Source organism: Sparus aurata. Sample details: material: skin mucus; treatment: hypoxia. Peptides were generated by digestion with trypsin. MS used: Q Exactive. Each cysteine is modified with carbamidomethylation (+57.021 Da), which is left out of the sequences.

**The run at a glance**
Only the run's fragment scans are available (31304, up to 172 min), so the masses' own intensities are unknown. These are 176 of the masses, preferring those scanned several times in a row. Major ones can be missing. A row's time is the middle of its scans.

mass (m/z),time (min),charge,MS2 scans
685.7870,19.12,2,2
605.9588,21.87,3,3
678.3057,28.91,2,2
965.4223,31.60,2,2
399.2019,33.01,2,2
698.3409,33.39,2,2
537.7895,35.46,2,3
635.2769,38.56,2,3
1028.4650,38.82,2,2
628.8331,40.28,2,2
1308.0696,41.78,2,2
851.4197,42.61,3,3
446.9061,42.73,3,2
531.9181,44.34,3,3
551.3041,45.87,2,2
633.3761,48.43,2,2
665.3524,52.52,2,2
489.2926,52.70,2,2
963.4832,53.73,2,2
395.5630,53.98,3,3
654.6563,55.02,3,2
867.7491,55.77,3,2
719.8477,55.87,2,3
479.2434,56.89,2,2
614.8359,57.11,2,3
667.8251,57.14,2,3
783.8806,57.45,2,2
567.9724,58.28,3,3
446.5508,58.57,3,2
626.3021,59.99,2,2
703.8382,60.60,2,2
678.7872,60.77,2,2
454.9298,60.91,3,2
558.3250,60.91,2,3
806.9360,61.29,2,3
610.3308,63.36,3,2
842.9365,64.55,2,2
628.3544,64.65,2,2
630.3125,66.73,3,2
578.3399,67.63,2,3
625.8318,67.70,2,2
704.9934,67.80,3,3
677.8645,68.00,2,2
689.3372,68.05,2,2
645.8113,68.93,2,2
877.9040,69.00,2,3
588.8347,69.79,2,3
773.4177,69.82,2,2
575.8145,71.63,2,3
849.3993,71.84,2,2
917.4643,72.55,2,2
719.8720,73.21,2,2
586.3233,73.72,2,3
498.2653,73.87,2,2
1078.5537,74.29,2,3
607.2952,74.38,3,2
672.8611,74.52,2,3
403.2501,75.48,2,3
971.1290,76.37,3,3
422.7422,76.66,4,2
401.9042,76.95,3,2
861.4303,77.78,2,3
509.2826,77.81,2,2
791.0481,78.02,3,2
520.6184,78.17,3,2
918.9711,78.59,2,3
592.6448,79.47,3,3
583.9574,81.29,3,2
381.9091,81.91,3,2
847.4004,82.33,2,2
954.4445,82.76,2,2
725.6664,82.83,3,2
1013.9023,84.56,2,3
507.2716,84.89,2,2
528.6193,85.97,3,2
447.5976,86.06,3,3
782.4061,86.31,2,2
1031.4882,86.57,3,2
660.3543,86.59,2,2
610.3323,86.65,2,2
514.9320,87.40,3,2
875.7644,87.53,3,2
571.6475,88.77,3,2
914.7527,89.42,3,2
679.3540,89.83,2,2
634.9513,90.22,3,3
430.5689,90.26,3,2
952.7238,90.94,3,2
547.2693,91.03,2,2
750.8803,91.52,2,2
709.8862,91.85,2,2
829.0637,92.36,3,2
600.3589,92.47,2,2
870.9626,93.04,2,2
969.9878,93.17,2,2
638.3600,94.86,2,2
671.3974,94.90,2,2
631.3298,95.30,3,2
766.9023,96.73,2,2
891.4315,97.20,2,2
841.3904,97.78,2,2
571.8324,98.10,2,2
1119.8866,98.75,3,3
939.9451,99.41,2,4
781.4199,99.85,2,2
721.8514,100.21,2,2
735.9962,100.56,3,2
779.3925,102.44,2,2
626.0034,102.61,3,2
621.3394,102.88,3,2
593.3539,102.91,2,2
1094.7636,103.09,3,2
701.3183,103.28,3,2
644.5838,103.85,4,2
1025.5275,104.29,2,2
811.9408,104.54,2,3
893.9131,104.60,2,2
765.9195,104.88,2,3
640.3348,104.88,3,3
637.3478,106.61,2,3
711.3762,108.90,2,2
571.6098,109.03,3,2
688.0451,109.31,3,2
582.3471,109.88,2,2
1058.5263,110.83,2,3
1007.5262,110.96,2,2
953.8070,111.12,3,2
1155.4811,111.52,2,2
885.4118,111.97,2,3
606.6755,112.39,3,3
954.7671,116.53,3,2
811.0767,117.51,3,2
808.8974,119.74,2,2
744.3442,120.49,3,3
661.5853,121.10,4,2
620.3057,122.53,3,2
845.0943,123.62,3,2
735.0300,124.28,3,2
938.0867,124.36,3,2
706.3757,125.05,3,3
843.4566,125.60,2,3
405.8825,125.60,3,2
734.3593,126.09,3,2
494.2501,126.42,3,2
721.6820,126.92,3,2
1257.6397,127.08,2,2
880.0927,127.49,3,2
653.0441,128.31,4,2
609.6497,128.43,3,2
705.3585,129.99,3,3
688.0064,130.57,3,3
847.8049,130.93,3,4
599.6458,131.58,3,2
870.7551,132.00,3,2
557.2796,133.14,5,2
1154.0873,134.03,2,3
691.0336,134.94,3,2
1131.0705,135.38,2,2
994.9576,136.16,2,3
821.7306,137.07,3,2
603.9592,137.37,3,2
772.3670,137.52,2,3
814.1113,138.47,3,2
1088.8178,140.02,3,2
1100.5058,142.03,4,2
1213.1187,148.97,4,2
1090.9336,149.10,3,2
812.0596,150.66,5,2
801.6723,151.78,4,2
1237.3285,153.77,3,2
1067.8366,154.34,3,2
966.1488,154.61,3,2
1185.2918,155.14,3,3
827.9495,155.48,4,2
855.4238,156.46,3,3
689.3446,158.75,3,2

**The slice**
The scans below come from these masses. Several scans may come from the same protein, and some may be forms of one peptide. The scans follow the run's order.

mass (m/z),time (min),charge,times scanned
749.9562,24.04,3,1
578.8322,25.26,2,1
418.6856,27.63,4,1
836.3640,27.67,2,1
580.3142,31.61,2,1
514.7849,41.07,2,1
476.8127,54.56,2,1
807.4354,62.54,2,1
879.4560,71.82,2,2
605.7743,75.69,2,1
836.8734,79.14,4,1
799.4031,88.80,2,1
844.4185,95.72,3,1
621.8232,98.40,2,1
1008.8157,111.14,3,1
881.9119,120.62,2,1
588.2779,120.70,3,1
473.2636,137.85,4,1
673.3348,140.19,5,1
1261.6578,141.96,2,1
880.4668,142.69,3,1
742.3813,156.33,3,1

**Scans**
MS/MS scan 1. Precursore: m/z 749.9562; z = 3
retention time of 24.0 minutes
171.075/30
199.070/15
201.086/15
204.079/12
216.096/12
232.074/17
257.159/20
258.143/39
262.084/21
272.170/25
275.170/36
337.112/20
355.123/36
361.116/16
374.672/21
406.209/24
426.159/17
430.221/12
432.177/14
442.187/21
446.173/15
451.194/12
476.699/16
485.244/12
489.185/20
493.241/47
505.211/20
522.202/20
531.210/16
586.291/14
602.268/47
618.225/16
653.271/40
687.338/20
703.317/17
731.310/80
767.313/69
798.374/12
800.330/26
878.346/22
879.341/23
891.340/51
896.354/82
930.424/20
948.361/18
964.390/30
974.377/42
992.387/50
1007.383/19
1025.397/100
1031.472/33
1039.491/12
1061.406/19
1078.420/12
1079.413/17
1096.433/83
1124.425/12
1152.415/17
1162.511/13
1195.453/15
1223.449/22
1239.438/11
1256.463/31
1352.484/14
Sequence: LCRGDECTCAEENCSMQK
Match confidence: 99%
Protein: Complement C3-like (LOC115582848, A0A671YB48)
Matched peaks: AE internal at 201.086 | CA-28 internal at 204.079 | CA internal at 232.074 | y2-18 at 257.159 | y2-17 at 258.143 | CT internal at 262.084 | y2 at 275.170 | CAE internal at 361.116 | y3 at 406.209 | b3 at 430.221 | b7^2 at 446.173 | CRGD internal at 489.185 | y4 at 493.241 | b5 at 602.268 | y5 at 653.271 | a6 at 703.317 | b6 at 731.310 | y6 at 767.313 | y7-18 at 878.346 | b7 at 891.340 | y7 at 896.354 | a8 at 964.390 | b8-18 at 974.377 | b8 at 992.387 | y8-18 at 1007.383 | y8 at 1025.397 | y9-18 at 1078.420 | y9-17 at 1079.413 | y9 at 1096.433 | precursor^2 at 1124.425 | b9 at 1152.415 | a10 at 1195.453 | b10 at 1223.449 | y10-17 at 1239.438 | y10 at 1256.463 | b11 at 1352.484
Likely co-fragmented peptide: QSSSAYDTGSTMTDQTTSNHK (3+), giving b2 at 216.096 | y4 at 485.244 | y5 at 586.291 | y6 at 687.338 | y8 at 930.424 | y9 at 1031.472 | y10 at 1162.511

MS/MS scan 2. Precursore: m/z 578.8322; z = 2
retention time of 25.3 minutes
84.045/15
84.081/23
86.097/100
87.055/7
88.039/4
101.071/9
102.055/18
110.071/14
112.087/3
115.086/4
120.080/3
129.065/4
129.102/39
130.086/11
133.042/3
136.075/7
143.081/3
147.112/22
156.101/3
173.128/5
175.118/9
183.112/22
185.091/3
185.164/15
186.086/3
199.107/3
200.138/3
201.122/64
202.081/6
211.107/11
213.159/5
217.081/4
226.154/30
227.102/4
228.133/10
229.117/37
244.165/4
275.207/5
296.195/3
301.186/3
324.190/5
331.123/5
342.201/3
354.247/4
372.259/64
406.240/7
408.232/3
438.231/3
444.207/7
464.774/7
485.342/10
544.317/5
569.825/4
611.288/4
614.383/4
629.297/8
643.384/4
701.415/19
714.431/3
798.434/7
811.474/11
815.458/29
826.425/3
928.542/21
Sequence: EVINSEIPKK
Match confidence: 99%
Protein: Complement C3-like (LOC115582848, A0A671YB48)
Matched peaks: immonium E-18 at 84.045 | immonium K-17 at 84.081 | immonium L/I at 86.097 | immonium N at 87.055 | a1 at 102.055 | y1-18 at 129.102 | y1-17 at 130.086 | y1 at 147.112 | VI-28 internal at 185.164 | IN-28 internal at 200.138 | a2 at 201.122 | NS internal at 202.081 | b2-18 at 211.107 | VI internal at 213.159 | SE internal at 217.081 | PK internal at 226.154 | IN internal at 228.133 | b2 at 229.117 | y2 at 275.207 | b3-18 at 324.190 | NSE internal at 331.123 | b3 at 342.201 | y3-18 at 354.247 | y3 at 372.259 | y7^2 at 408.232 | b4-18 at 438.231 | INSE internal at 444.207 | y8^2 at 464.774 | y4 at 485.342 | precursor-18^2 at 569.825 | y5 at 614.383 | y6 at 701.415 | y7-17 at 798.434 | y7 at 815.458 | y8 at 928.542

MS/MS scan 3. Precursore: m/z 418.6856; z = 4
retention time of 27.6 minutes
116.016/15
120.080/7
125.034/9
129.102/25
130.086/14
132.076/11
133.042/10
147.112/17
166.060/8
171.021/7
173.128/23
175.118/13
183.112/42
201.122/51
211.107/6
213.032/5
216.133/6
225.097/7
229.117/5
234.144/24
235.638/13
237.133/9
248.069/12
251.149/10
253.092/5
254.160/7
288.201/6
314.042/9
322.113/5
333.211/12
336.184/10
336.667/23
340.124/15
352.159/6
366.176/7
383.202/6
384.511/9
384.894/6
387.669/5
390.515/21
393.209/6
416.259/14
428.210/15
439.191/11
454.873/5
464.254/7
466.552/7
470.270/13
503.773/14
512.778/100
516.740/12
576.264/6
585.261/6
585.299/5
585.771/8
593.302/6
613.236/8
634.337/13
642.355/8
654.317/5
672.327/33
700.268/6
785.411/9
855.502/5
Sequence: NCDIHSCISDHVSK
Match confidence: 99%
Protein: POF1B helix-loop-helix domain-containing protein (pof1b, A0A671VT07)
Matched peaks: y1-18 at 129.102 | y1-17 at 130.086 | immonium C(cam) at 133.042 | y1 at 147.112 | y2-18 at 216.133 | y2 at 234.144 | y4^2 at 235.638 | SDH-18 internal at 322.113 | y3 at 333.211 | y6^2 at 336.667 | SDH internal at 340.124 | DHV internal at 352.159 | DIH internal at 366.176 | y10^3 at 390.515 | y7^2 at 393.209 | y11^3 at 428.210 | SDHV internal at 439.191 | y12^3 at 466.552 | y4 at 470.270 | y9^2 at 516.740 | y10-18^2 at 576.264 | y5 at 585.299 | y6-18 at 654.317 | y6 at 672.327 | y7 at 785.411

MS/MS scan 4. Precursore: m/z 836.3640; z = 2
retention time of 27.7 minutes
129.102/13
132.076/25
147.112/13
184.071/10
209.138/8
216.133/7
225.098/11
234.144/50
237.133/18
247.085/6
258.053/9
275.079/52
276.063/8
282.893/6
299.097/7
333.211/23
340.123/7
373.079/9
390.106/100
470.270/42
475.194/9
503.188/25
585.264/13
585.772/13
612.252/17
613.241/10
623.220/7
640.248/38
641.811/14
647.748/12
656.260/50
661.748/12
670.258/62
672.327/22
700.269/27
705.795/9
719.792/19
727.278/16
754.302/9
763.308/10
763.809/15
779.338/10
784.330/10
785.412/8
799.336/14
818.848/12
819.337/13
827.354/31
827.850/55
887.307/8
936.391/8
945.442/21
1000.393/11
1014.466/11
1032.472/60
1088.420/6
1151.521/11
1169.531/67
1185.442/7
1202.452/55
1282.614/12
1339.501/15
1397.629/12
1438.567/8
Same neutral mass as scan 3, at another charge and at about the same time. Recurring here: that scan's y1, y2, y3, y4, y6 and y7.
Sequence: NCDIHSCISDHVSK
Match confidence: 99%
Protein: POF1B helix-loop-helix domain-containing protein (pof1b, A0A671VT07)
Matched peaks: y1-18 at 129.102 | y1 at 147.112 | HV-28 internal at 209.138 | y2-18 at 216.133 | HS internal at 225.098 | y2 at 234.144 | HV internal at 237.133 | a2 at 247.085 | b2-17 at 258.053 | b2 at 275.079 | CD internal at 276.063 | y3 at 333.211 | SDH internal at 340.123 | b3-17 at 373.079 | b3 at 390.106 | y4 at 470.270 | a4 at 475.194 | b4 at 503.188 | y10^2 at 585.264 | a5 at 612.252 | b5-17 at 623.220 | b5 at 640.248 | y11^2 at 641.811 | b11-17^2 at 661.748 | b11^2 at 670.258 | y6 at 672.327 | b12^2 at 719.792 | b6 at 727.278 | b13-18^2 at 754.302 | b13^2 at 763.308 | b13^2 M+1 at 763.809 | y13^2 at 779.338 | y7 at 785.412 | precursor-18^2 at 827.354 | precursor-17^2 at 827.850 | b7 at 887.307 | y8 at 945.442 | b8 at 1000.393 | y9-18 at 1014.466 | y9 at 1032.472 | y10-18 at 1151.521 | y10 at 1169.531 | b10 at 1202.452 | y11 at 1282.614 | b11 at 1339.501 | y12 at 1397.629 | b12 at 1438.567

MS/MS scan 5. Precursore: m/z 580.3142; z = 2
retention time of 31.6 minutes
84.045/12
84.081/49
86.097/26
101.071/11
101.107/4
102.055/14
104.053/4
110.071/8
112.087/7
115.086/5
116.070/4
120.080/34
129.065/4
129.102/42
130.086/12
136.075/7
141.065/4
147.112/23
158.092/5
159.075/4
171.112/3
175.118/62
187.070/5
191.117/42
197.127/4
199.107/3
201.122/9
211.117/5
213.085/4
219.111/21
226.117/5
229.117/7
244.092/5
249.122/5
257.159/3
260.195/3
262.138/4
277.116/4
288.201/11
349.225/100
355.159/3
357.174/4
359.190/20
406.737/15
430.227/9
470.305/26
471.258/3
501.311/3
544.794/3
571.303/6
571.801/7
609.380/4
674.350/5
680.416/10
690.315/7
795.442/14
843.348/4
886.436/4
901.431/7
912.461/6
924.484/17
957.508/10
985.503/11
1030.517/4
Sequence: AFEDARPVVR
Match confidence: 99%
Protein: Complement C3-like (LOC115582848, A0A671YB48)
Matched peaks: immonium E-18 at 84.045 | immonium E at 102.055 | immonium R-17 at 112.087 | immonium F at 120.080 | y1-17 at 158.092 | DA-28 internal at 159.075 | y1 at 175.118 | DA internal at 187.070 | a2 at 191.117 | PV internal at 197.127 | b2 at 219.111 | FE-28 internal at 249.122 | y2-17 at 257.159 | FE internal at 277.116 | y6^2 at 349.225 | y7^2 at 406.737 | y4 at 470.305 | y8^2 at 471.258 | y9^2 at 544.794 | precursor-18^2 at 571.303 | precursor-17^2 at 571.801 | y5-17 at 609.380 | y6-17 at 680.416 | b6 at 690.315 | y7-17 at 795.442 | b8 at 886.436 | y8-17 at 924.484 | a9 at 957.508 | b9 at 985.503

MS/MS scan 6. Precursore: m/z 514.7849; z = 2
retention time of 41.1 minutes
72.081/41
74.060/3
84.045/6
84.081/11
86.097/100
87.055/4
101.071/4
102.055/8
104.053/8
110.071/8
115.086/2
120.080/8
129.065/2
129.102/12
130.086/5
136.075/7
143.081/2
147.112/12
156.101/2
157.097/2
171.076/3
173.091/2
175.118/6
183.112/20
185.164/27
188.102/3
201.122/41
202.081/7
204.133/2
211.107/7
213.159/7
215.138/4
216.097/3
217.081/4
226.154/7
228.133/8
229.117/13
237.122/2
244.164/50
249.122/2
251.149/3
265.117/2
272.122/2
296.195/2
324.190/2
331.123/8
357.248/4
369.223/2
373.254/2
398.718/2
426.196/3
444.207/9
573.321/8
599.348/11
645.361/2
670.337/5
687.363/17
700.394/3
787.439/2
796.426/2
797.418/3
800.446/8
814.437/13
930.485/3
Against scan 2, this peptide measures about 128.09 Da lighter. The peaks in common include scan 2's b2 and y1. Moved by the same mass: scan 2's y3 to 244.164 (y2 here), y4 to 357.248 (y3 here), y6 to 573.321 (y5 here), y7 to 687.363 (y6 here), y8 to 800.446 (y7 here).
Sequence: EVINSEIPK
Match confidence: 99%
Protein: Complement C3-like (LOC115582848, A0A671YB48)
Matched peaks: immonium V at 72.081 | immonium E-18 at 84.045 | immonium K-17 at 84.081 | immonium L/I at 86.097 | immonium N at 87.055 | a1 at 102.055 | y1-18 at 129.102 | y1-17 at 130.086 | y1 at 147.112 | a2 at 201.122 | NS internal at 202.081 | b2-18 at 211.107 | SE internal at 217.081 | y2-18 at 226.154 | IN internal at 228.133 | b2 at 229.117 | y2 at 244.164 | b3-18 at 324.190 | NSE internal at 331.123 | y3 at 357.248 | INSE internal at 444.207 | y5 at 573.321 | y6-17 at 670.337 | y6 at 687.363 | y7 at 800.446
Likely co-fragmented peptide: VINTPEVVR (2+), giving y1 at 175.118 | b2 at 213.159 | y3 at 373.254 | y5 at 599.348 | y6 at 700.394 | y7 at 814.437

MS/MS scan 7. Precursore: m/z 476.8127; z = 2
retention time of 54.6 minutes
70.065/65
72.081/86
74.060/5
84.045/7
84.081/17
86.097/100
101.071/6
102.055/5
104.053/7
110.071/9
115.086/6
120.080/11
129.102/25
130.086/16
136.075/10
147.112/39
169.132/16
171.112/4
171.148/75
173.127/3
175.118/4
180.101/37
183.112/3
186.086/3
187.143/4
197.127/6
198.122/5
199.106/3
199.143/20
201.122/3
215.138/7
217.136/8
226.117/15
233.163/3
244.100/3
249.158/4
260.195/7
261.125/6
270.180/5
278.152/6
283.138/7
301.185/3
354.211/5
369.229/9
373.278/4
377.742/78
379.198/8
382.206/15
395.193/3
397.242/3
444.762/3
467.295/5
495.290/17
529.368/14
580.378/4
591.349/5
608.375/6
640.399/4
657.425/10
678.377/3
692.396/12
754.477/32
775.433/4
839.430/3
Sequence: VVPQGVLIK
Match confidence: 99%
Protein: Complement C3-like (LOC115582848, A0A671YB48)
Matched peaks: immonium P at 70.065 | immonium V at 72.081 | immonium Q-17 at 84.045 | immonium K-17 at 84.081 | immonium L/I at 86.097 | immonium Q at 101.071 | y1-18 at 129.102 | y1-17 at 130.086 | y1 at 147.112 | VP-28 internal at 169.132 | a2 at 171.148 | QG internal at 186.086 | VP internal at 197.127 | PQ-28 internal at 198.122 | b2 at 199.143 | PQ internal at 226.117 | y2 at 260.195 | GVL internal at 270.180 | PQG internal at 283.138 | y7-17^2 at 369.229 | y3 at 373.278 | y7^2 at 377.742 | VPQG internal at 382.206 | PQGVL internal at 495.290 | y5 at 529.368 | PQGVLI internal at 608.375 | y6-17 at 640.399 | y6 at 657.425 | y7 at 754.477

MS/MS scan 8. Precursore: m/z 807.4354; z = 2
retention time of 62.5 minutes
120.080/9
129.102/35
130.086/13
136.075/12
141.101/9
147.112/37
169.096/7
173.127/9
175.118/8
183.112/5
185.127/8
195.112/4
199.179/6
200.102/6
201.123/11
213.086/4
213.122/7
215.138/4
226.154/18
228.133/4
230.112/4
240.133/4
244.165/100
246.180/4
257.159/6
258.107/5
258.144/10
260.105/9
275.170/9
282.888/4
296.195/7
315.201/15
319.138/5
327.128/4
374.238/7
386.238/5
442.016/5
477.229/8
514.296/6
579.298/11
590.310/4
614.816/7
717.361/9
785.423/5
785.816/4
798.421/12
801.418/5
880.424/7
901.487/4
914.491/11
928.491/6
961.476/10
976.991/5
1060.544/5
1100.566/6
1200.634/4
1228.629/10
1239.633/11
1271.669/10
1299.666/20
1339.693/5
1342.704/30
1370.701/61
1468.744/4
Sequence: VTIVSREEWGAAAPK
Match confidence: 99%
Protein: Peptidoglycan recognition protein 5 (pglyrp5, A0A671V1U8)
Matched peaks: y1-18 at 129.102 | y1-17 at 130.086 | AP-28 internal at 141.101 | y1 at 147.112 | AP internal at 169.096 | a2 at 173.127 | b2-18 at 183.112 | GAA internal at 200.102 | b2 at 201.123 | TI internal at 215.138 | y2-18 at 226.154 | AAP internal at 240.133 | y2 at 244.165 | b3-18 at 296.195 | y3 at 315.201 | y4 at 386.238 | y6 at 514.296 | b10^2 at 579.298 | b11^2 at 614.816 | precursor-18^2 at 798.421 | b8 at 914.491 | b9 at 1100.566 | a11 at 1200.634 | b11 at 1228.629 | a12 at 1271.669 | b12 at 1299.666 | a13 at 1342.704 | b13 at 1370.701

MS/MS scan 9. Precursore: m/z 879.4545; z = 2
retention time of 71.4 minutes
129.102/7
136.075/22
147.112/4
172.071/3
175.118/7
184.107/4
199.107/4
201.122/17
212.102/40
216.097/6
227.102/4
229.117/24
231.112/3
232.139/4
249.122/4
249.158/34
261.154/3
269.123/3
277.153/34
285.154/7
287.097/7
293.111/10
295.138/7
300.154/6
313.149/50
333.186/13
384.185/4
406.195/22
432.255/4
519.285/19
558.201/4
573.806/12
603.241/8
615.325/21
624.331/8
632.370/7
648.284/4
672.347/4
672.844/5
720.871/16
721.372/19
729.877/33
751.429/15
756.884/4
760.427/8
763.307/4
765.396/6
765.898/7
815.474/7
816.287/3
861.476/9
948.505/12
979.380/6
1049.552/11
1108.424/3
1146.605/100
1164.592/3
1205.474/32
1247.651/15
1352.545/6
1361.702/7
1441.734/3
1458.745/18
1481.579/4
Sequence: DLAPNTPTSTQISVTGR
Match confidence: 99%
Protein: Complement C3-like (LOC115582848, A0A671YB48)
Matched peaks: y1 at 175.118 | PN-28 internal at 184.107 | TP internal at 199.107 | a2 at 201.122 | PN internal at 212.102 | NT internal at 216.097 | b2 at 229.117 | y2 at 232.139 | PNT-18 internal at 295.138 | b3 at 300.154 | PNT internal at 313.149 | y3 at 333.186 | APNT internal at 384.185 | y4 at 432.255 | y5 at 519.285 | y11^2 at 573.806 | y12-18^2 at 615.325 | y12^2 at 624.331 | y6 at 632.370 | y13-18^2 at 672.347 | y13-17^2 at 672.844 | y14-18^2 at 720.871 | y14-18^2 M+1 at 721.372 | y14^2 at 729.877 | y15-17^2 at 756.884 | y7 at 760.427 | y15^2 at 765.396 | y15^2 M+1 at 765.898 | y8 at 861.476 | y9 at 948.505 | y10 at 1049.552 | y11 at 1146.605 | y12 at 1247.651 | y13 at 1361.702 | y14 at 1458.745
Likely co-fragmented peptide: IYEFPETDDEEENK (2+), giving y1 at 147.112 | y2 at 261.154 | b2 at 277.153 | b3 at 406.195 | y5 at 648.284 | y6 at 763.307 | y8 at 979.380 | y9 at 1108.424 | y10 at 1205.474 | y11 at 1352.545 | y12 at 1481.579

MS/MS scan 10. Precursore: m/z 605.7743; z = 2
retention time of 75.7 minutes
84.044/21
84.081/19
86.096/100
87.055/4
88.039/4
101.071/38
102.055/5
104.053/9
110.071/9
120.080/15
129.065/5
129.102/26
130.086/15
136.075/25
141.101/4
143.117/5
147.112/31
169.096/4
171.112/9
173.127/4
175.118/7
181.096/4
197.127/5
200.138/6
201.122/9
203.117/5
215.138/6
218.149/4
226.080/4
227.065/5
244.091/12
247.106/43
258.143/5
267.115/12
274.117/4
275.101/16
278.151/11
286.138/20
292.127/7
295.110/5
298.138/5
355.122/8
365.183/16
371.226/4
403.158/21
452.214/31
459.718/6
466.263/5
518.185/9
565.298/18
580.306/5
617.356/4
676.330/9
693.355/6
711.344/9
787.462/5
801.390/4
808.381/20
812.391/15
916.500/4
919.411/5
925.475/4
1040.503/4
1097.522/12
Sequence: [-17.0265]-QYQDQLSSMK
Match confidence: 99%
Protein: POF1B helix-loop-helix domain-containing protein (pof1b, A0A671VT07)
Matched peaks: a1 at 84.044 | immonium K-17 at 84.081 | immonium L/I at 86.096 | immonium D at 88.039 | immonium Q at 101.071 | immonium M at 104.053 | y1-18 at 129.102 | y1-17 at 130.086 | immonium Y at 136.075 | y1 at 147.112 | LS-28 internal at 173.127 | LS internal at 201.122 | QD internal at 244.091 | a2 at 247.106 | b2 at 275.101 | y2 at 278.151 | YQ internal at 292.127 | y3 at 365.183 | b3 at 403.158 | y4 at 452.214 | y8-18^2 at 459.718 | b4 at 518.185 | y5 at 565.298 | y6-17 at 676.330 | y6 at 693.355 | y7 at 808.381 | y8-17 at 919.411
Likely co-fragmented peptide: IGDLTMNYGVK (2+), giving b2 at 171.112 | b3 at 286.138 | y4 at 466.263 | y5 at 580.306 | y6 at 711.344 | y7 at 812.391 | y8 at 925.475 | y9 at 1040.503 | y10 at 1097.522

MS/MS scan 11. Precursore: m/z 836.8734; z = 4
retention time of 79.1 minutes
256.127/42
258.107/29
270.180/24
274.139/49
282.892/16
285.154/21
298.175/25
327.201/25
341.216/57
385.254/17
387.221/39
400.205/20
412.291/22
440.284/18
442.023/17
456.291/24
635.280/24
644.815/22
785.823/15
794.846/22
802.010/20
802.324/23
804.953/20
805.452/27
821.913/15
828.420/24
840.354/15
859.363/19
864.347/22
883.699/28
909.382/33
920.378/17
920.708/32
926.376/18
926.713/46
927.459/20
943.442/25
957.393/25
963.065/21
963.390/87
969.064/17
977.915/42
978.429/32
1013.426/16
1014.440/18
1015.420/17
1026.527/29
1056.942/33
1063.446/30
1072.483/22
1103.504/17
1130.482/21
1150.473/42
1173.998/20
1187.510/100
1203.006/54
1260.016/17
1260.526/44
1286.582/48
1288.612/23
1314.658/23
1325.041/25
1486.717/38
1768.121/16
Sequence: AVLGVQEEDGSFSAHTLSNDHSAQNDEEMAR
Match confidence: 99%
Protein: [Pyruvate dehydrogenase [acetyl-transferring]]-phosphatase 1, mitochondrial (PDP1, A0A671UHC1)
Matched peaks: VLG internal at 270.180 | GVQ internal at 285.154 | b4 at 341.216 | a5 at 412.291 | b5 at 440.284 | y5 at 635.280 | y22^3 at 802.010 | y14^2 at 802.324 | y23^3 at 840.354 | y7 at 864.347 | y16^2 at 909.382 | y25^3 at 926.376 | y25^3 M+1 at 926.713 | y26^3 at 969.064 | y17^2 at 977.915 | y18^2 at 1013.426 | y19^2 at 1056.942 | y9 at 1063.446 | y20^2 at 1130.482 | y10 at 1150.473 | y21^2 at 1173.998 | y23^2 at 1260.016 | y23^2 M+1 at 1260.526
Likely co-fragmented peptide: SSVLVDEDAADDAPLR (2+), giving b3 at 274.139 | y3 at 385.254 | b4 at 387.221 | y4 at 456.291 | y8 at 828.420 | y9 at 943.442 | y10 at 1072.483 | y11 at 1187.510 | y12 at 1286.582

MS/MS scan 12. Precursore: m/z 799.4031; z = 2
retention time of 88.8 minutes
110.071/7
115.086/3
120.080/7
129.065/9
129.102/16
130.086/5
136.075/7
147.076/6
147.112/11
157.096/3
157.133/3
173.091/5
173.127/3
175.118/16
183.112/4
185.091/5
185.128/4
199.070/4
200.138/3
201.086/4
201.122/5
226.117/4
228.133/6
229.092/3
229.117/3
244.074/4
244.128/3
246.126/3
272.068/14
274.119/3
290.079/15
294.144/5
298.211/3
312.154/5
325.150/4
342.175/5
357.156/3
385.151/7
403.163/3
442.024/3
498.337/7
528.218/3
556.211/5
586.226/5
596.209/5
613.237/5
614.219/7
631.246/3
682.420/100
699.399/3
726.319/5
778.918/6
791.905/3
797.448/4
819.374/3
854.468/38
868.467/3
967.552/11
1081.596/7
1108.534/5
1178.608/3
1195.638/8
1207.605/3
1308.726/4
Sequence: ECLNNIGDPSPLIR
Match confidence: 99%
Protein: Transportin 2 (LOC115575248, A0A671WT06)
Matched peaks: PS-28 internal at 157.096 | y1 at 175.118 | PS internal at 185.091 | LN-28 internal at 200.138 | LN internal at 228.133 | NN internal at 229.092 | CL-28 internal at 246.126 | b2-18 at 272.068 | CL internal at 274.119 | b2 at 290.079 | LNN internal at 342.175 | b3-18 at 385.151 | b3 at 403.163 | y4 at 498.337 | b5-18 at 613.237 | b5-17 at 614.219 | b5 at 631.246 | y6 at 682.420 | b6-18 at 726.319 | y7 at 797.448 | y8 at 854.468 | y9 at 967.552 | y10 at 1081.596 | y11-17 at 1178.608 | y11 at 1195.638 | y12 at 1308.726

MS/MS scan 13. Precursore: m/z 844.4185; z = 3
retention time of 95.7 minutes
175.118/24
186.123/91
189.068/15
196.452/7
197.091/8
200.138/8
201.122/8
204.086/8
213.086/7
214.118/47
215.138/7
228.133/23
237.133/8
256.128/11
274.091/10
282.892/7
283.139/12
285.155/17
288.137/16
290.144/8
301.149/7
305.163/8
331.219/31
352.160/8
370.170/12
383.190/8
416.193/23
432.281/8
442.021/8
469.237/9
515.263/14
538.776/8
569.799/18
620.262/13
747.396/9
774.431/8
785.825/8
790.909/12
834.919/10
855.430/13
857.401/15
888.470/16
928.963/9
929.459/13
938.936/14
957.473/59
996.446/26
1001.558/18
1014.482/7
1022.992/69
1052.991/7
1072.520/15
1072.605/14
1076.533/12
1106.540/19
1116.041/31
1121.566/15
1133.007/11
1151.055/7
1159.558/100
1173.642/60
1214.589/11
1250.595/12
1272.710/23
Sequence: NVSSVMGFESNQLPANAPIEDRR
Match confidence: 99%
Protein: [Pyruvate dehydrogenase [acetyl-transferring]]-phosphatase 1, mitochondrial (PDP1, A0A671UHC1)
Matched peaks: y1 at 175.118 | a2 at 186.123 | MG internal at 189.068 | b2-17 at 197.091 | b2 at 214.118 | b3-18 at 283.139 | VMG internal at 288.137 | b3 at 301.149 | y2 at 331.219 | b4-18 at 370.170 | b5-18 at 469.237 | y10^2 at 569.799 | y13^2 at 747.396 | y14^2 at 790.909 | y15^2 at 855.430 | y16^2 at 928.963 | y16^2 M+1 at 929.459 | y17^2 at 957.473 | y18-17^2 at 1014.482 | y18^2 at 1022.992 | y19^2 at 1072.520 | y20^2 at 1116.041 | y10-17 at 1121.566 | y21-17^2 at 1151.055 | y21^2 at 1159.558

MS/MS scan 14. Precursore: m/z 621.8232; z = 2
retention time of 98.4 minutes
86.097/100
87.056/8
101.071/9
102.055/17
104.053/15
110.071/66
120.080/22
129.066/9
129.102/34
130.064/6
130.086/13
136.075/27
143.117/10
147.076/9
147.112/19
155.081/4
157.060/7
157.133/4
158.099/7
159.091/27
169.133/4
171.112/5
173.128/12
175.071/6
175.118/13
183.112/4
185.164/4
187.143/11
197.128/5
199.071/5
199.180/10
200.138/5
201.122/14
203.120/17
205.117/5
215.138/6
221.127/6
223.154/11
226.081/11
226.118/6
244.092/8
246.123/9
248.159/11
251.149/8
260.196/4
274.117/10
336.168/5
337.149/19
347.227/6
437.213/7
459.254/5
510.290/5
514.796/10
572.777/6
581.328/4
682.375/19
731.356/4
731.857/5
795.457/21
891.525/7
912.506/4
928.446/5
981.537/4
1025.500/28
Sequence: SSSWLTAYVTK
Match confidence: 99%
Protein: Complement C3-like (LOC115582848, A0A671YB48)
Matched peaks: immonium L/I at 86.097 | y1-18 at 129.102 | y1-17 at 130.086 | immonium Y at 136.075 | a2 at 147.076 | y1 at 147.112 | b2-18 at 157.060 | immonium W at 159.091 | b2 at 175.071 | b3-18 at 244.092 | y2 at 248.159 | y3 at 347.227 | y4 at 510.290 | y5 at 581.328 | y6 at 682.375 | y7 at 795.457 | y8 at 981.537

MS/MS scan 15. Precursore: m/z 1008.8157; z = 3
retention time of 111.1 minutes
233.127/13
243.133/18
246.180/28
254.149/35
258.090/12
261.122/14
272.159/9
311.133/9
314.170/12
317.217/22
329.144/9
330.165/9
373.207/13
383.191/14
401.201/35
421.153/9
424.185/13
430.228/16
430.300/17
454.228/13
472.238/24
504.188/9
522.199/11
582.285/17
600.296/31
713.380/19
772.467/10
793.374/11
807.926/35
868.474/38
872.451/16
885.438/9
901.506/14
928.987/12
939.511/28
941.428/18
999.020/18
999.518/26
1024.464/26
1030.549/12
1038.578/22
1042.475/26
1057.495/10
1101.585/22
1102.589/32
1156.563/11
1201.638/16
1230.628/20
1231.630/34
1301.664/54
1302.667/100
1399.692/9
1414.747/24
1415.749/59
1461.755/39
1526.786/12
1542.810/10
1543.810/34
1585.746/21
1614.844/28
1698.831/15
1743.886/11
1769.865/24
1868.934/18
Sequence: ETTSHNSLATPCYTPYYVAPEVLGPEK
Match confidence: 90%
Protein: non-specific serine/threonine protein kinase (MAPKAPK2, A0A671UNR9)
Matched peaks: y5^2 at 272.159 | y3 at 373.207 | y4 at 430.228 | y8 at 868.474 | y9 at 939.511 | b9 at 941.428 | b10-18 at 1024.464 | y10 at 1038.578 | b10 at 1042.475 | y11 at 1201.638 | y13 at 1461.755
Likely co-fragmented peptide: ASLEAQIAEAEERGELAVK (2+), giving y2 at 246.180 | y3 at 317.217 | b4 at 401.201 | y4 at 430.300 | b5 at 472.238 | b6 at 600.296 | b7 at 713.380 | y7 at 772.467 | y8 at 901.506 | y9 at 1030.549 | y10 at 1101.585 | y11 at 1230.628 | y12 at 1301.664 | y13 at 1414.747 | y14 at 1542.810

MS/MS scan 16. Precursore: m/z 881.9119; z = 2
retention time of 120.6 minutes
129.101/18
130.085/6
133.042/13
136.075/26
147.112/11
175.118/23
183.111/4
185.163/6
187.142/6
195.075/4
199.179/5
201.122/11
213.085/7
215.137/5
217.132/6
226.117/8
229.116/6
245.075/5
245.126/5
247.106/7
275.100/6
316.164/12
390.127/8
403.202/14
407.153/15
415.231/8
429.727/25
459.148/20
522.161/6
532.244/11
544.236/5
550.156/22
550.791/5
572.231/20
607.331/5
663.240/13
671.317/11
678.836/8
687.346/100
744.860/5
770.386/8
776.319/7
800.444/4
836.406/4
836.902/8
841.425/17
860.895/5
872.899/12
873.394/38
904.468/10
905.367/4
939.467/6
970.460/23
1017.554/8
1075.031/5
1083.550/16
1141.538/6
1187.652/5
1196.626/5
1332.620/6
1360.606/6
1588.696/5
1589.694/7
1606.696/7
Sequence: [-17.0265]-QYDCLLEAVRENNR
Match confidence: 99%
Protein: POF1B helix-loop-helix domain-containing protein (pof1b, A0A671VT07)
Matched peaks: immonium C(cam) at 133.042 | immonium Y at 136.075 | y1 at 175.118 | a2 at 247.106 | b2 at 275.100 | b3 at 390.127 | y3 at 403.202 | y7^2 at 429.727 | a4 at 522.161 | y4 at 532.244 | b4 at 550.156 | y9^2 at 550.791 | y10^2 at 607.331 | b5 at 663.240 | y5-17 at 671.317 | y11-17^2 at 678.836 | y11^2 at 687.346 | y12^2 at 744.860 | y6-17 at 770.386 | b6 at 776.319 | y7-17 at 841.425 | precursor-18^2 at 872.899 | precursor-17^2 at 873.394 | b7 at 905.367 | y8-17 at 970.460 | y9-17 at 1083.550 | y10-17 at 1196.626 | a11 at 1332.620 | b11 at 1360.606 | b13 at 1588.696 | b13 M+1 at 1589.694

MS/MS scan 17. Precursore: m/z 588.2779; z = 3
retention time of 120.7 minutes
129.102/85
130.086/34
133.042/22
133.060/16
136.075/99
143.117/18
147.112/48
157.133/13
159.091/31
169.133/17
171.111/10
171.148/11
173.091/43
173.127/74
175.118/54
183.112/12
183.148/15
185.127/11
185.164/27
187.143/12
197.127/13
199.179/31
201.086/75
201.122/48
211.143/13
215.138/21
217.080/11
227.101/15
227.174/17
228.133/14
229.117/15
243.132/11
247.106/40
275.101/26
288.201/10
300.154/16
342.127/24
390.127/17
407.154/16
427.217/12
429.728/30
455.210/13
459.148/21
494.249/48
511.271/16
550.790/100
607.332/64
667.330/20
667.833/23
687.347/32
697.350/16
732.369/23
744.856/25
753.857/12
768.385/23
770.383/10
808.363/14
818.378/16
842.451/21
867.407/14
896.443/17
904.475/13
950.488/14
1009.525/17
The same neutral mass as scan 16, in a different charge state and at about the same time. The peaks in common include that scan's b2, b3, y1, y7^2, y9^2, y10^2, y11^2 and y12^2.
Sequence: [-17.0265]-QYDCLLEAVRENNR
Match confidence: 99%
Protein: POF1B helix-loop-helix domain-containing protein (pof1b, A0A671VT07)
Matched peaks: immonium C(cam) at 133.042 | immonium Y at 136.075 | y1 at 175.118 | a2 at 247.106 | b2 at 275.101 | EAV internal at 300.154 | b3 at 390.127 | y7^2 at 429.728 | y8^2 at 494.249 | y9^2 at 550.790 | y10^2 at 607.332 | y11^2 at 687.347 | y12^2 at 744.856 | y6-17 at 770.383

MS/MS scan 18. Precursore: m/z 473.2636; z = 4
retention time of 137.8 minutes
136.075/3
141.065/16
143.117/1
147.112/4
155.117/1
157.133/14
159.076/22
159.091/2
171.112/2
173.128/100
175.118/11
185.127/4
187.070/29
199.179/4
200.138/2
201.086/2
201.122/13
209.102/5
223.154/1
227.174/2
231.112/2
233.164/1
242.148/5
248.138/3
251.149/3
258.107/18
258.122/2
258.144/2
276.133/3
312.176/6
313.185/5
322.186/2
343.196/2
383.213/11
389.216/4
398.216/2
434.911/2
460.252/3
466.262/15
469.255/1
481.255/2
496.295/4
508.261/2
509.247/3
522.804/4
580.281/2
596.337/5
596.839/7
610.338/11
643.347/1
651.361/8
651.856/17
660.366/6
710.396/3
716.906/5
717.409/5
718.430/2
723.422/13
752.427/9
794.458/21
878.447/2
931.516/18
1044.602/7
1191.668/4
Sequence: SIGEAIQFLHAINIAHR
Match confidence: 99%
Protein: non-specific serine/threonine protein kinase (MAPKAPK2, A0A671UNR9)
Matched peaks: IG-28 internal at 143.117 | AI-28 internal at 157.133 | GE-28 internal at 159.076 | IG internal at 171.112 | a2 at 173.128 | y1 at 175.118 | AI internal at 185.127 | GE internal at 187.070 | EA internal at 201.086 | b2 at 201.122 | HA internal at 209.102 | LH-28 internal at 223.154 | IQ internal at 242.148 | QF-28 internal at 248.138 | LH internal at 251.149 | GEA internal at 258.107 | b3 at 258.144 | QF internal at 276.133 | y2 at 312.176 | AIQ internal at 313.185 | LHA internal at 322.186 | y3 at 383.213 | y7-17^2 at 389.216 | FLH internal at 398.216 | AIQF internal at 460.252 | y8^2 at 466.262 | FLHA internal at 469.255 | y4 at 496.295 | y9^2 at 522.804 | y10^2 at 596.337 | y10^2 M+1 at 596.839 | y5 at 610.338 | y11-17^2 at 651.856 | y11^2 at 660.366 | y12^2 at 716.906 | y12^2 M+1 at 717.409 | y6 at 723.422 | y13^2 at 752.427 | y7 at 794.458 | y8 at 931.516 | y9 at 1044.602 | y10 at 1191.668

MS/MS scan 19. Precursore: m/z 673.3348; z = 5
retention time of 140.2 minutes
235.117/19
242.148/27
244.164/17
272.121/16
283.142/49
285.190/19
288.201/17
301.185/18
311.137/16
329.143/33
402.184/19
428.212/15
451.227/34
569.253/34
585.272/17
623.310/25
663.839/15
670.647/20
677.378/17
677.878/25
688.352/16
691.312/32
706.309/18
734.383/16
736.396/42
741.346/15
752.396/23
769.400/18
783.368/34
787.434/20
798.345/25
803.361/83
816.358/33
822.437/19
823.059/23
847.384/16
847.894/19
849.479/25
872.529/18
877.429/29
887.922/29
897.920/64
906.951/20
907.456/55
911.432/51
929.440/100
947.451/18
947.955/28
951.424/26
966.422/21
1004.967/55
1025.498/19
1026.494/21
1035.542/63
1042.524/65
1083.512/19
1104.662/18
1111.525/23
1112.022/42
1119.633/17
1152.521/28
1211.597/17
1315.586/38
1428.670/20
Sequence: YQGHVGSSLIVGGVDVTGAHLYSVYPHGSYDK
Match confidence: 99%
Protein: Proteasome subunit beta (PSMB10, A0A671VLI8)
Matched peaks: PH internal at 235.117 | GVD internal at 272.121 | GGVD internal at 329.143 | y7^2 at 402.184 | y5 at 569.253 | b5 at 585.272 | y6 at 706.309 | y21^3 at 741.346 | y13^2 at 783.368 | b8-18 at 798.345 | y7 at 803.361 | b8 at 816.358 | y16^2 at 897.920 | b9-18 at 911.432 | b9 at 929.440 | y17^2 at 947.451 | y17^2 M+1 at 947.955 | y8 at 966.422 | y18^2 at 1004.967 | b10-17 at 1025.498 | b10-17 M+1 at 1026.494 | b10 at 1042.524 | y21^2 at 1111.525 | y21^2 M+1 at 1112.022 | y10 at 1152.521 | y11 at 1315.586 | y12 at 1428.670

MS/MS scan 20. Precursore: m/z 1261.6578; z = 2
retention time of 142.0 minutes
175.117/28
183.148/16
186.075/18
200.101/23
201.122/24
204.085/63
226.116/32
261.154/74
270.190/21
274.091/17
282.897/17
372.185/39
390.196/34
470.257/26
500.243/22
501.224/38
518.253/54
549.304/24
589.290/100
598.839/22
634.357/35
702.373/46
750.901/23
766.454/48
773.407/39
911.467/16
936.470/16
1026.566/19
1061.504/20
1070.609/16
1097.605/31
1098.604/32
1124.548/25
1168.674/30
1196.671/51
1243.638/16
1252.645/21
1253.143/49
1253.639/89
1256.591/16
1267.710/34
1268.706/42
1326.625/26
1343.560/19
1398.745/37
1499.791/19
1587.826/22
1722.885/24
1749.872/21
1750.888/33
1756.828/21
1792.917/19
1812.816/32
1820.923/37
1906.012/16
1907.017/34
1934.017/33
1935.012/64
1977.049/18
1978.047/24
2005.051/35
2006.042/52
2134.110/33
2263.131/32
Sequence: RLPALTNPYAVAMTSYALAQENK
Match confidence: 99%
Protein: Complement C3-like (LOC115582848, A0A671YB48)
Matched peaks: AQ internal at 200.101 | y2 at 261.154 | b2 at 270.190 | y3-18 at 372.185 | y3 at 390.196 | y4-18 at 500.243 | y4-17 at 501.224 | y4 at 518.253 | y5 at 589.290 | b11^2 at 598.839 | b12^2 at 634.357 | y6 at 702.373 | b7 at 766.454 | y7 at 773.407 | y8 at 936.470 | b9 at 1026.566 | b10 at 1097.605 | b10 M+1 at 1098.604 | y10 at 1124.548 | a11 at 1168.674 | b11 at 1196.671 | precursor-18^2 at 1252.645 | precursor-17^2 at 1253.143 | precursor-17^2 M+1 at 1253.639 | b12 at 1267.710 | b12 M+1 at 1268.706 | y12 at 1326.625 | b13 at 1398.745 | b14 at 1499.791 | b16 at 1749.872 | b16 M+1 at 1750.888 | a17 at 1792.917 | b17 at 1820.923 | a18 at 1906.012 | a18 M+1 at 1907.017 | b18 at 1934.017 | b18 M+1 at 1935.012 | a19 at 1977.049 | a19 M+1 at 1978.047 | b19 at 2005.051 | b19 M+1 at 2006.042

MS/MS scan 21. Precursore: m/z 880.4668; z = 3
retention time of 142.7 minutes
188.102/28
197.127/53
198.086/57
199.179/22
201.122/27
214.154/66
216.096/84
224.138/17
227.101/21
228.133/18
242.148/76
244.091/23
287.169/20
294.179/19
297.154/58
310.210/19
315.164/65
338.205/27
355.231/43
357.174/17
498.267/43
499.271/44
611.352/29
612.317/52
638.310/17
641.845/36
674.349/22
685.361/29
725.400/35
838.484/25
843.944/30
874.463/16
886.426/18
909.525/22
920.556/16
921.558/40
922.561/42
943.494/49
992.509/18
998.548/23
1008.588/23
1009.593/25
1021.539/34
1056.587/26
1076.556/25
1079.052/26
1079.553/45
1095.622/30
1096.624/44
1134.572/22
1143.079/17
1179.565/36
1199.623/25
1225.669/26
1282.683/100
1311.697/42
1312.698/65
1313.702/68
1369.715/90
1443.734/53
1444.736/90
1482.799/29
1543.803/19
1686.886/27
Sequence: QLLQDGVAQGFISPEFALLGHRDK
Match confidence: 99%
Protein: Peptidoglycan recognition protein 5 (pglyrp5, A0A671V1U8)
Matched peaks: IS internal at 201.122 | a2 at 214.154 | QD-28 internal at 216.096 | b2-18 at 224.138 | PE internal at 227.101 | GVA internal at 228.133 | b2 at 242.148 | QD internal at 244.091 | b3-17 at 338.205 | b3 at 355.231 | LQD internal at 357.174 | y5 at 612.317 | b6-17 at 638.310 | y11^2 at 641.845 | y12^2 at 685.361 | y6 at 725.400 | y7 at 838.484 | y15^2 at 843.944 | precursor-18^3 at 874.463 | y8 at 909.525 | y17^2 at 943.494 | b10-18 at 992.509 | y19^2 at 1021.539 | y9 at 1056.587 | y20^2 at 1079.052 | y20^2 M+1 at 1079.553 | y21-17^2 at 1134.572 | y21^2 at 1143.079 | y22^2 at 1199.623 | y11 at 1282.683 | y12 at 1369.715 | y13 at 1482.799 | y15 at 1686.886

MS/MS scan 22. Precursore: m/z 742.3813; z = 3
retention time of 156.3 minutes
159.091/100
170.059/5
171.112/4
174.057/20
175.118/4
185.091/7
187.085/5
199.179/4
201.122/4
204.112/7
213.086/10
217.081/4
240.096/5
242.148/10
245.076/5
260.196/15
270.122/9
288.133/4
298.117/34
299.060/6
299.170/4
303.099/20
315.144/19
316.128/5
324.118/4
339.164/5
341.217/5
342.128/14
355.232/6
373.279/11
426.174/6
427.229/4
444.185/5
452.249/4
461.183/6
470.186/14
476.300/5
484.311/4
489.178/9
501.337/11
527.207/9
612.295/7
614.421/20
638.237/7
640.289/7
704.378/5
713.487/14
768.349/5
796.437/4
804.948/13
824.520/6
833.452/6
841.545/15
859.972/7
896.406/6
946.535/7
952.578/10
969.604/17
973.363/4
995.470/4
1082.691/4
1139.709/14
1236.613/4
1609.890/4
Sequence: [+42.0106]-MEWQPDEQGLQQVLQLLK
Match confidence: 99%
Protein: Transportin 2 (LOC115575248, A0A671WT06)
Matched peaks: immonium W at 159.091 | GL internal at 171.112 | b1 at 174.057 | PD-28 internal at 185.091 | PD internal at 213.086 | DE-28 internal at 217.081 | LQ internal at 242.148 | DE internal at 245.076 | y2 at 260.196 | EW-28 internal at 288.133 | EW-18 internal at 298.117 | QGL internal at 299.170 | b2 at 303.099 | WQ internal at 315.144 | EW internal at 316.128 | PDE-18 internal at 324.118 | QVL internal at 341.217 | PDE internal at 342.128 | LQL internal at 355.232 | y3 at 373.279 | EWQ-18 internal at 426.174 | QGLQ internal at 427.229 | EWQ internal at 444.185 | a3 at 461.183 | QPDE internal at 470.186 | y4-17 at 484.311 | b3 at 489.178 | y4 at 501.337 | PDEQG internal at 527.207 | y5 at 614.421 | PDEQGL internal at 640.289 | y6 at 713.487 | y14-17^2 at 796.437 | y14^2 at 804.948 | y7-17 at 824.520 | y7 at 841.545 | y15-18^2 at 859.972 | y8-17 at 952.578 | y8 at 969.604 | y9 at 1082.691 | y10 at 1139.709

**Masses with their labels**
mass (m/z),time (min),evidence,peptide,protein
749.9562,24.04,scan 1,LCRGDECTCAEENCSMQK,Complement C3-like (A0A671YB48)
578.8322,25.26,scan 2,EVINSEIPKK,Complement C3-like (A0A671YB48)
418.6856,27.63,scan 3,NCDIHSCISDHVSK,pof1b
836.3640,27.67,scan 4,NCDIHSCISDHVSK,pof1b
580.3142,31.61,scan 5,AFEDARPVVR,Complement C3-like (A0A671YB48)
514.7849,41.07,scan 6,EVINSEIPK,Complement C3-like (A0A671YB48)
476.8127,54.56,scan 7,VVPQGVLIK,Complement C3-like (A0A671YB48)
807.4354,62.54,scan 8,VTIVSREEWGAAAPK,pglyrp5
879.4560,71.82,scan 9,DLAPNTPTSTQISVTGR,Complement C3-like (A0A671YB48)
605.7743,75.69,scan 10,[-17.0265]-QYQDQLSSMK,pof1b
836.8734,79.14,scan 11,AVLGVQEEDGSFSAHTLSNDHSAQNDEEMAR,PDP1
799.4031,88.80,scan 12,ECLNNIGDPSPLIR,Transportin 2 (A0A671WT06)
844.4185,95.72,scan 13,NVSSVMGFESNQLPANAPIEDRR,PDP1
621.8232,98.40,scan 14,SSSWLTAYVTK,Complement C3-like (A0A671YB48)
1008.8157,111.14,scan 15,ETTSHNSLATPCYTPYYVAPEVLGPEK,MAPKAPK2
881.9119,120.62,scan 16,[-17.0265]-QYDCLLEAVRENNR,pof1b
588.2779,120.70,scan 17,[-17.0265]-QYDCLLEAVRENNR,pof1b
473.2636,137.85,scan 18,SIGEAIQFLHAINIAHR,MAPKAPK2
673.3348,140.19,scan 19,YQGHVGSSLIVGGVDVTGAHLYSVYPHGSYDK,PSMB10
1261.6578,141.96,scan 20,RLPALTNPYAVAMTSYALAQENK,Complement C3-like (A0A671YB48)
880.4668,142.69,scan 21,QLLQDGVAQGFISPEFALLGHRDK,pglyrp5
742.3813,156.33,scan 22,[+42.0106]-MEWQPDEQGLQQVLQLLK,Transportin 2 (A0A671WT06)

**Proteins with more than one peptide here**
- Scans 1, 2, 5, 6, 7, 9, 14 and 20: 8 peptides of Complement C3-like (LOC115582848, A0A671YB48). These scans cover residues 923-931, 949-975, 1065-1075, 1169-1191, 1233-1242 and 1489-1506 of its 1653 residues.
- Scans 3, 4, 10, 16 and 17: 3 peptides of POF1B helix-loop-helix domain-containing protein (pof1b, A0A671VT07). These scans cover residues 17-30, 125-138 and 212-221 of its 348 residues.
- Scans 8 and 21: 2 peptides of Peptidoglycan recognition protein 5 (pglyrp5, A0A671V1U8). These scans cover residues 5-19 and 124-147 of its 168 residues.
- Scans 11 and 13: 2 peptides of [Pyruvate dehydrogenase [acetyl-transferring]]-phosphatase 1, mitochondrial (PDP1, A0A671UHC1). These scans cover residues 92-114 and 280-310 of its 525 residues.
- Scans 12 and 22: 2 peptides of Transportin 2 (LOC115575248, A0A671WT06). These scans cover residues 1-18 and 92-105 of its 904 residues.
- Scans 15 and 18: 2 peptides of non-specific serine/threonine protein kinase (MAPKAPK2, A0A671UNR9). These scans cover residues 156-172 and 200-226 of its 389 residues.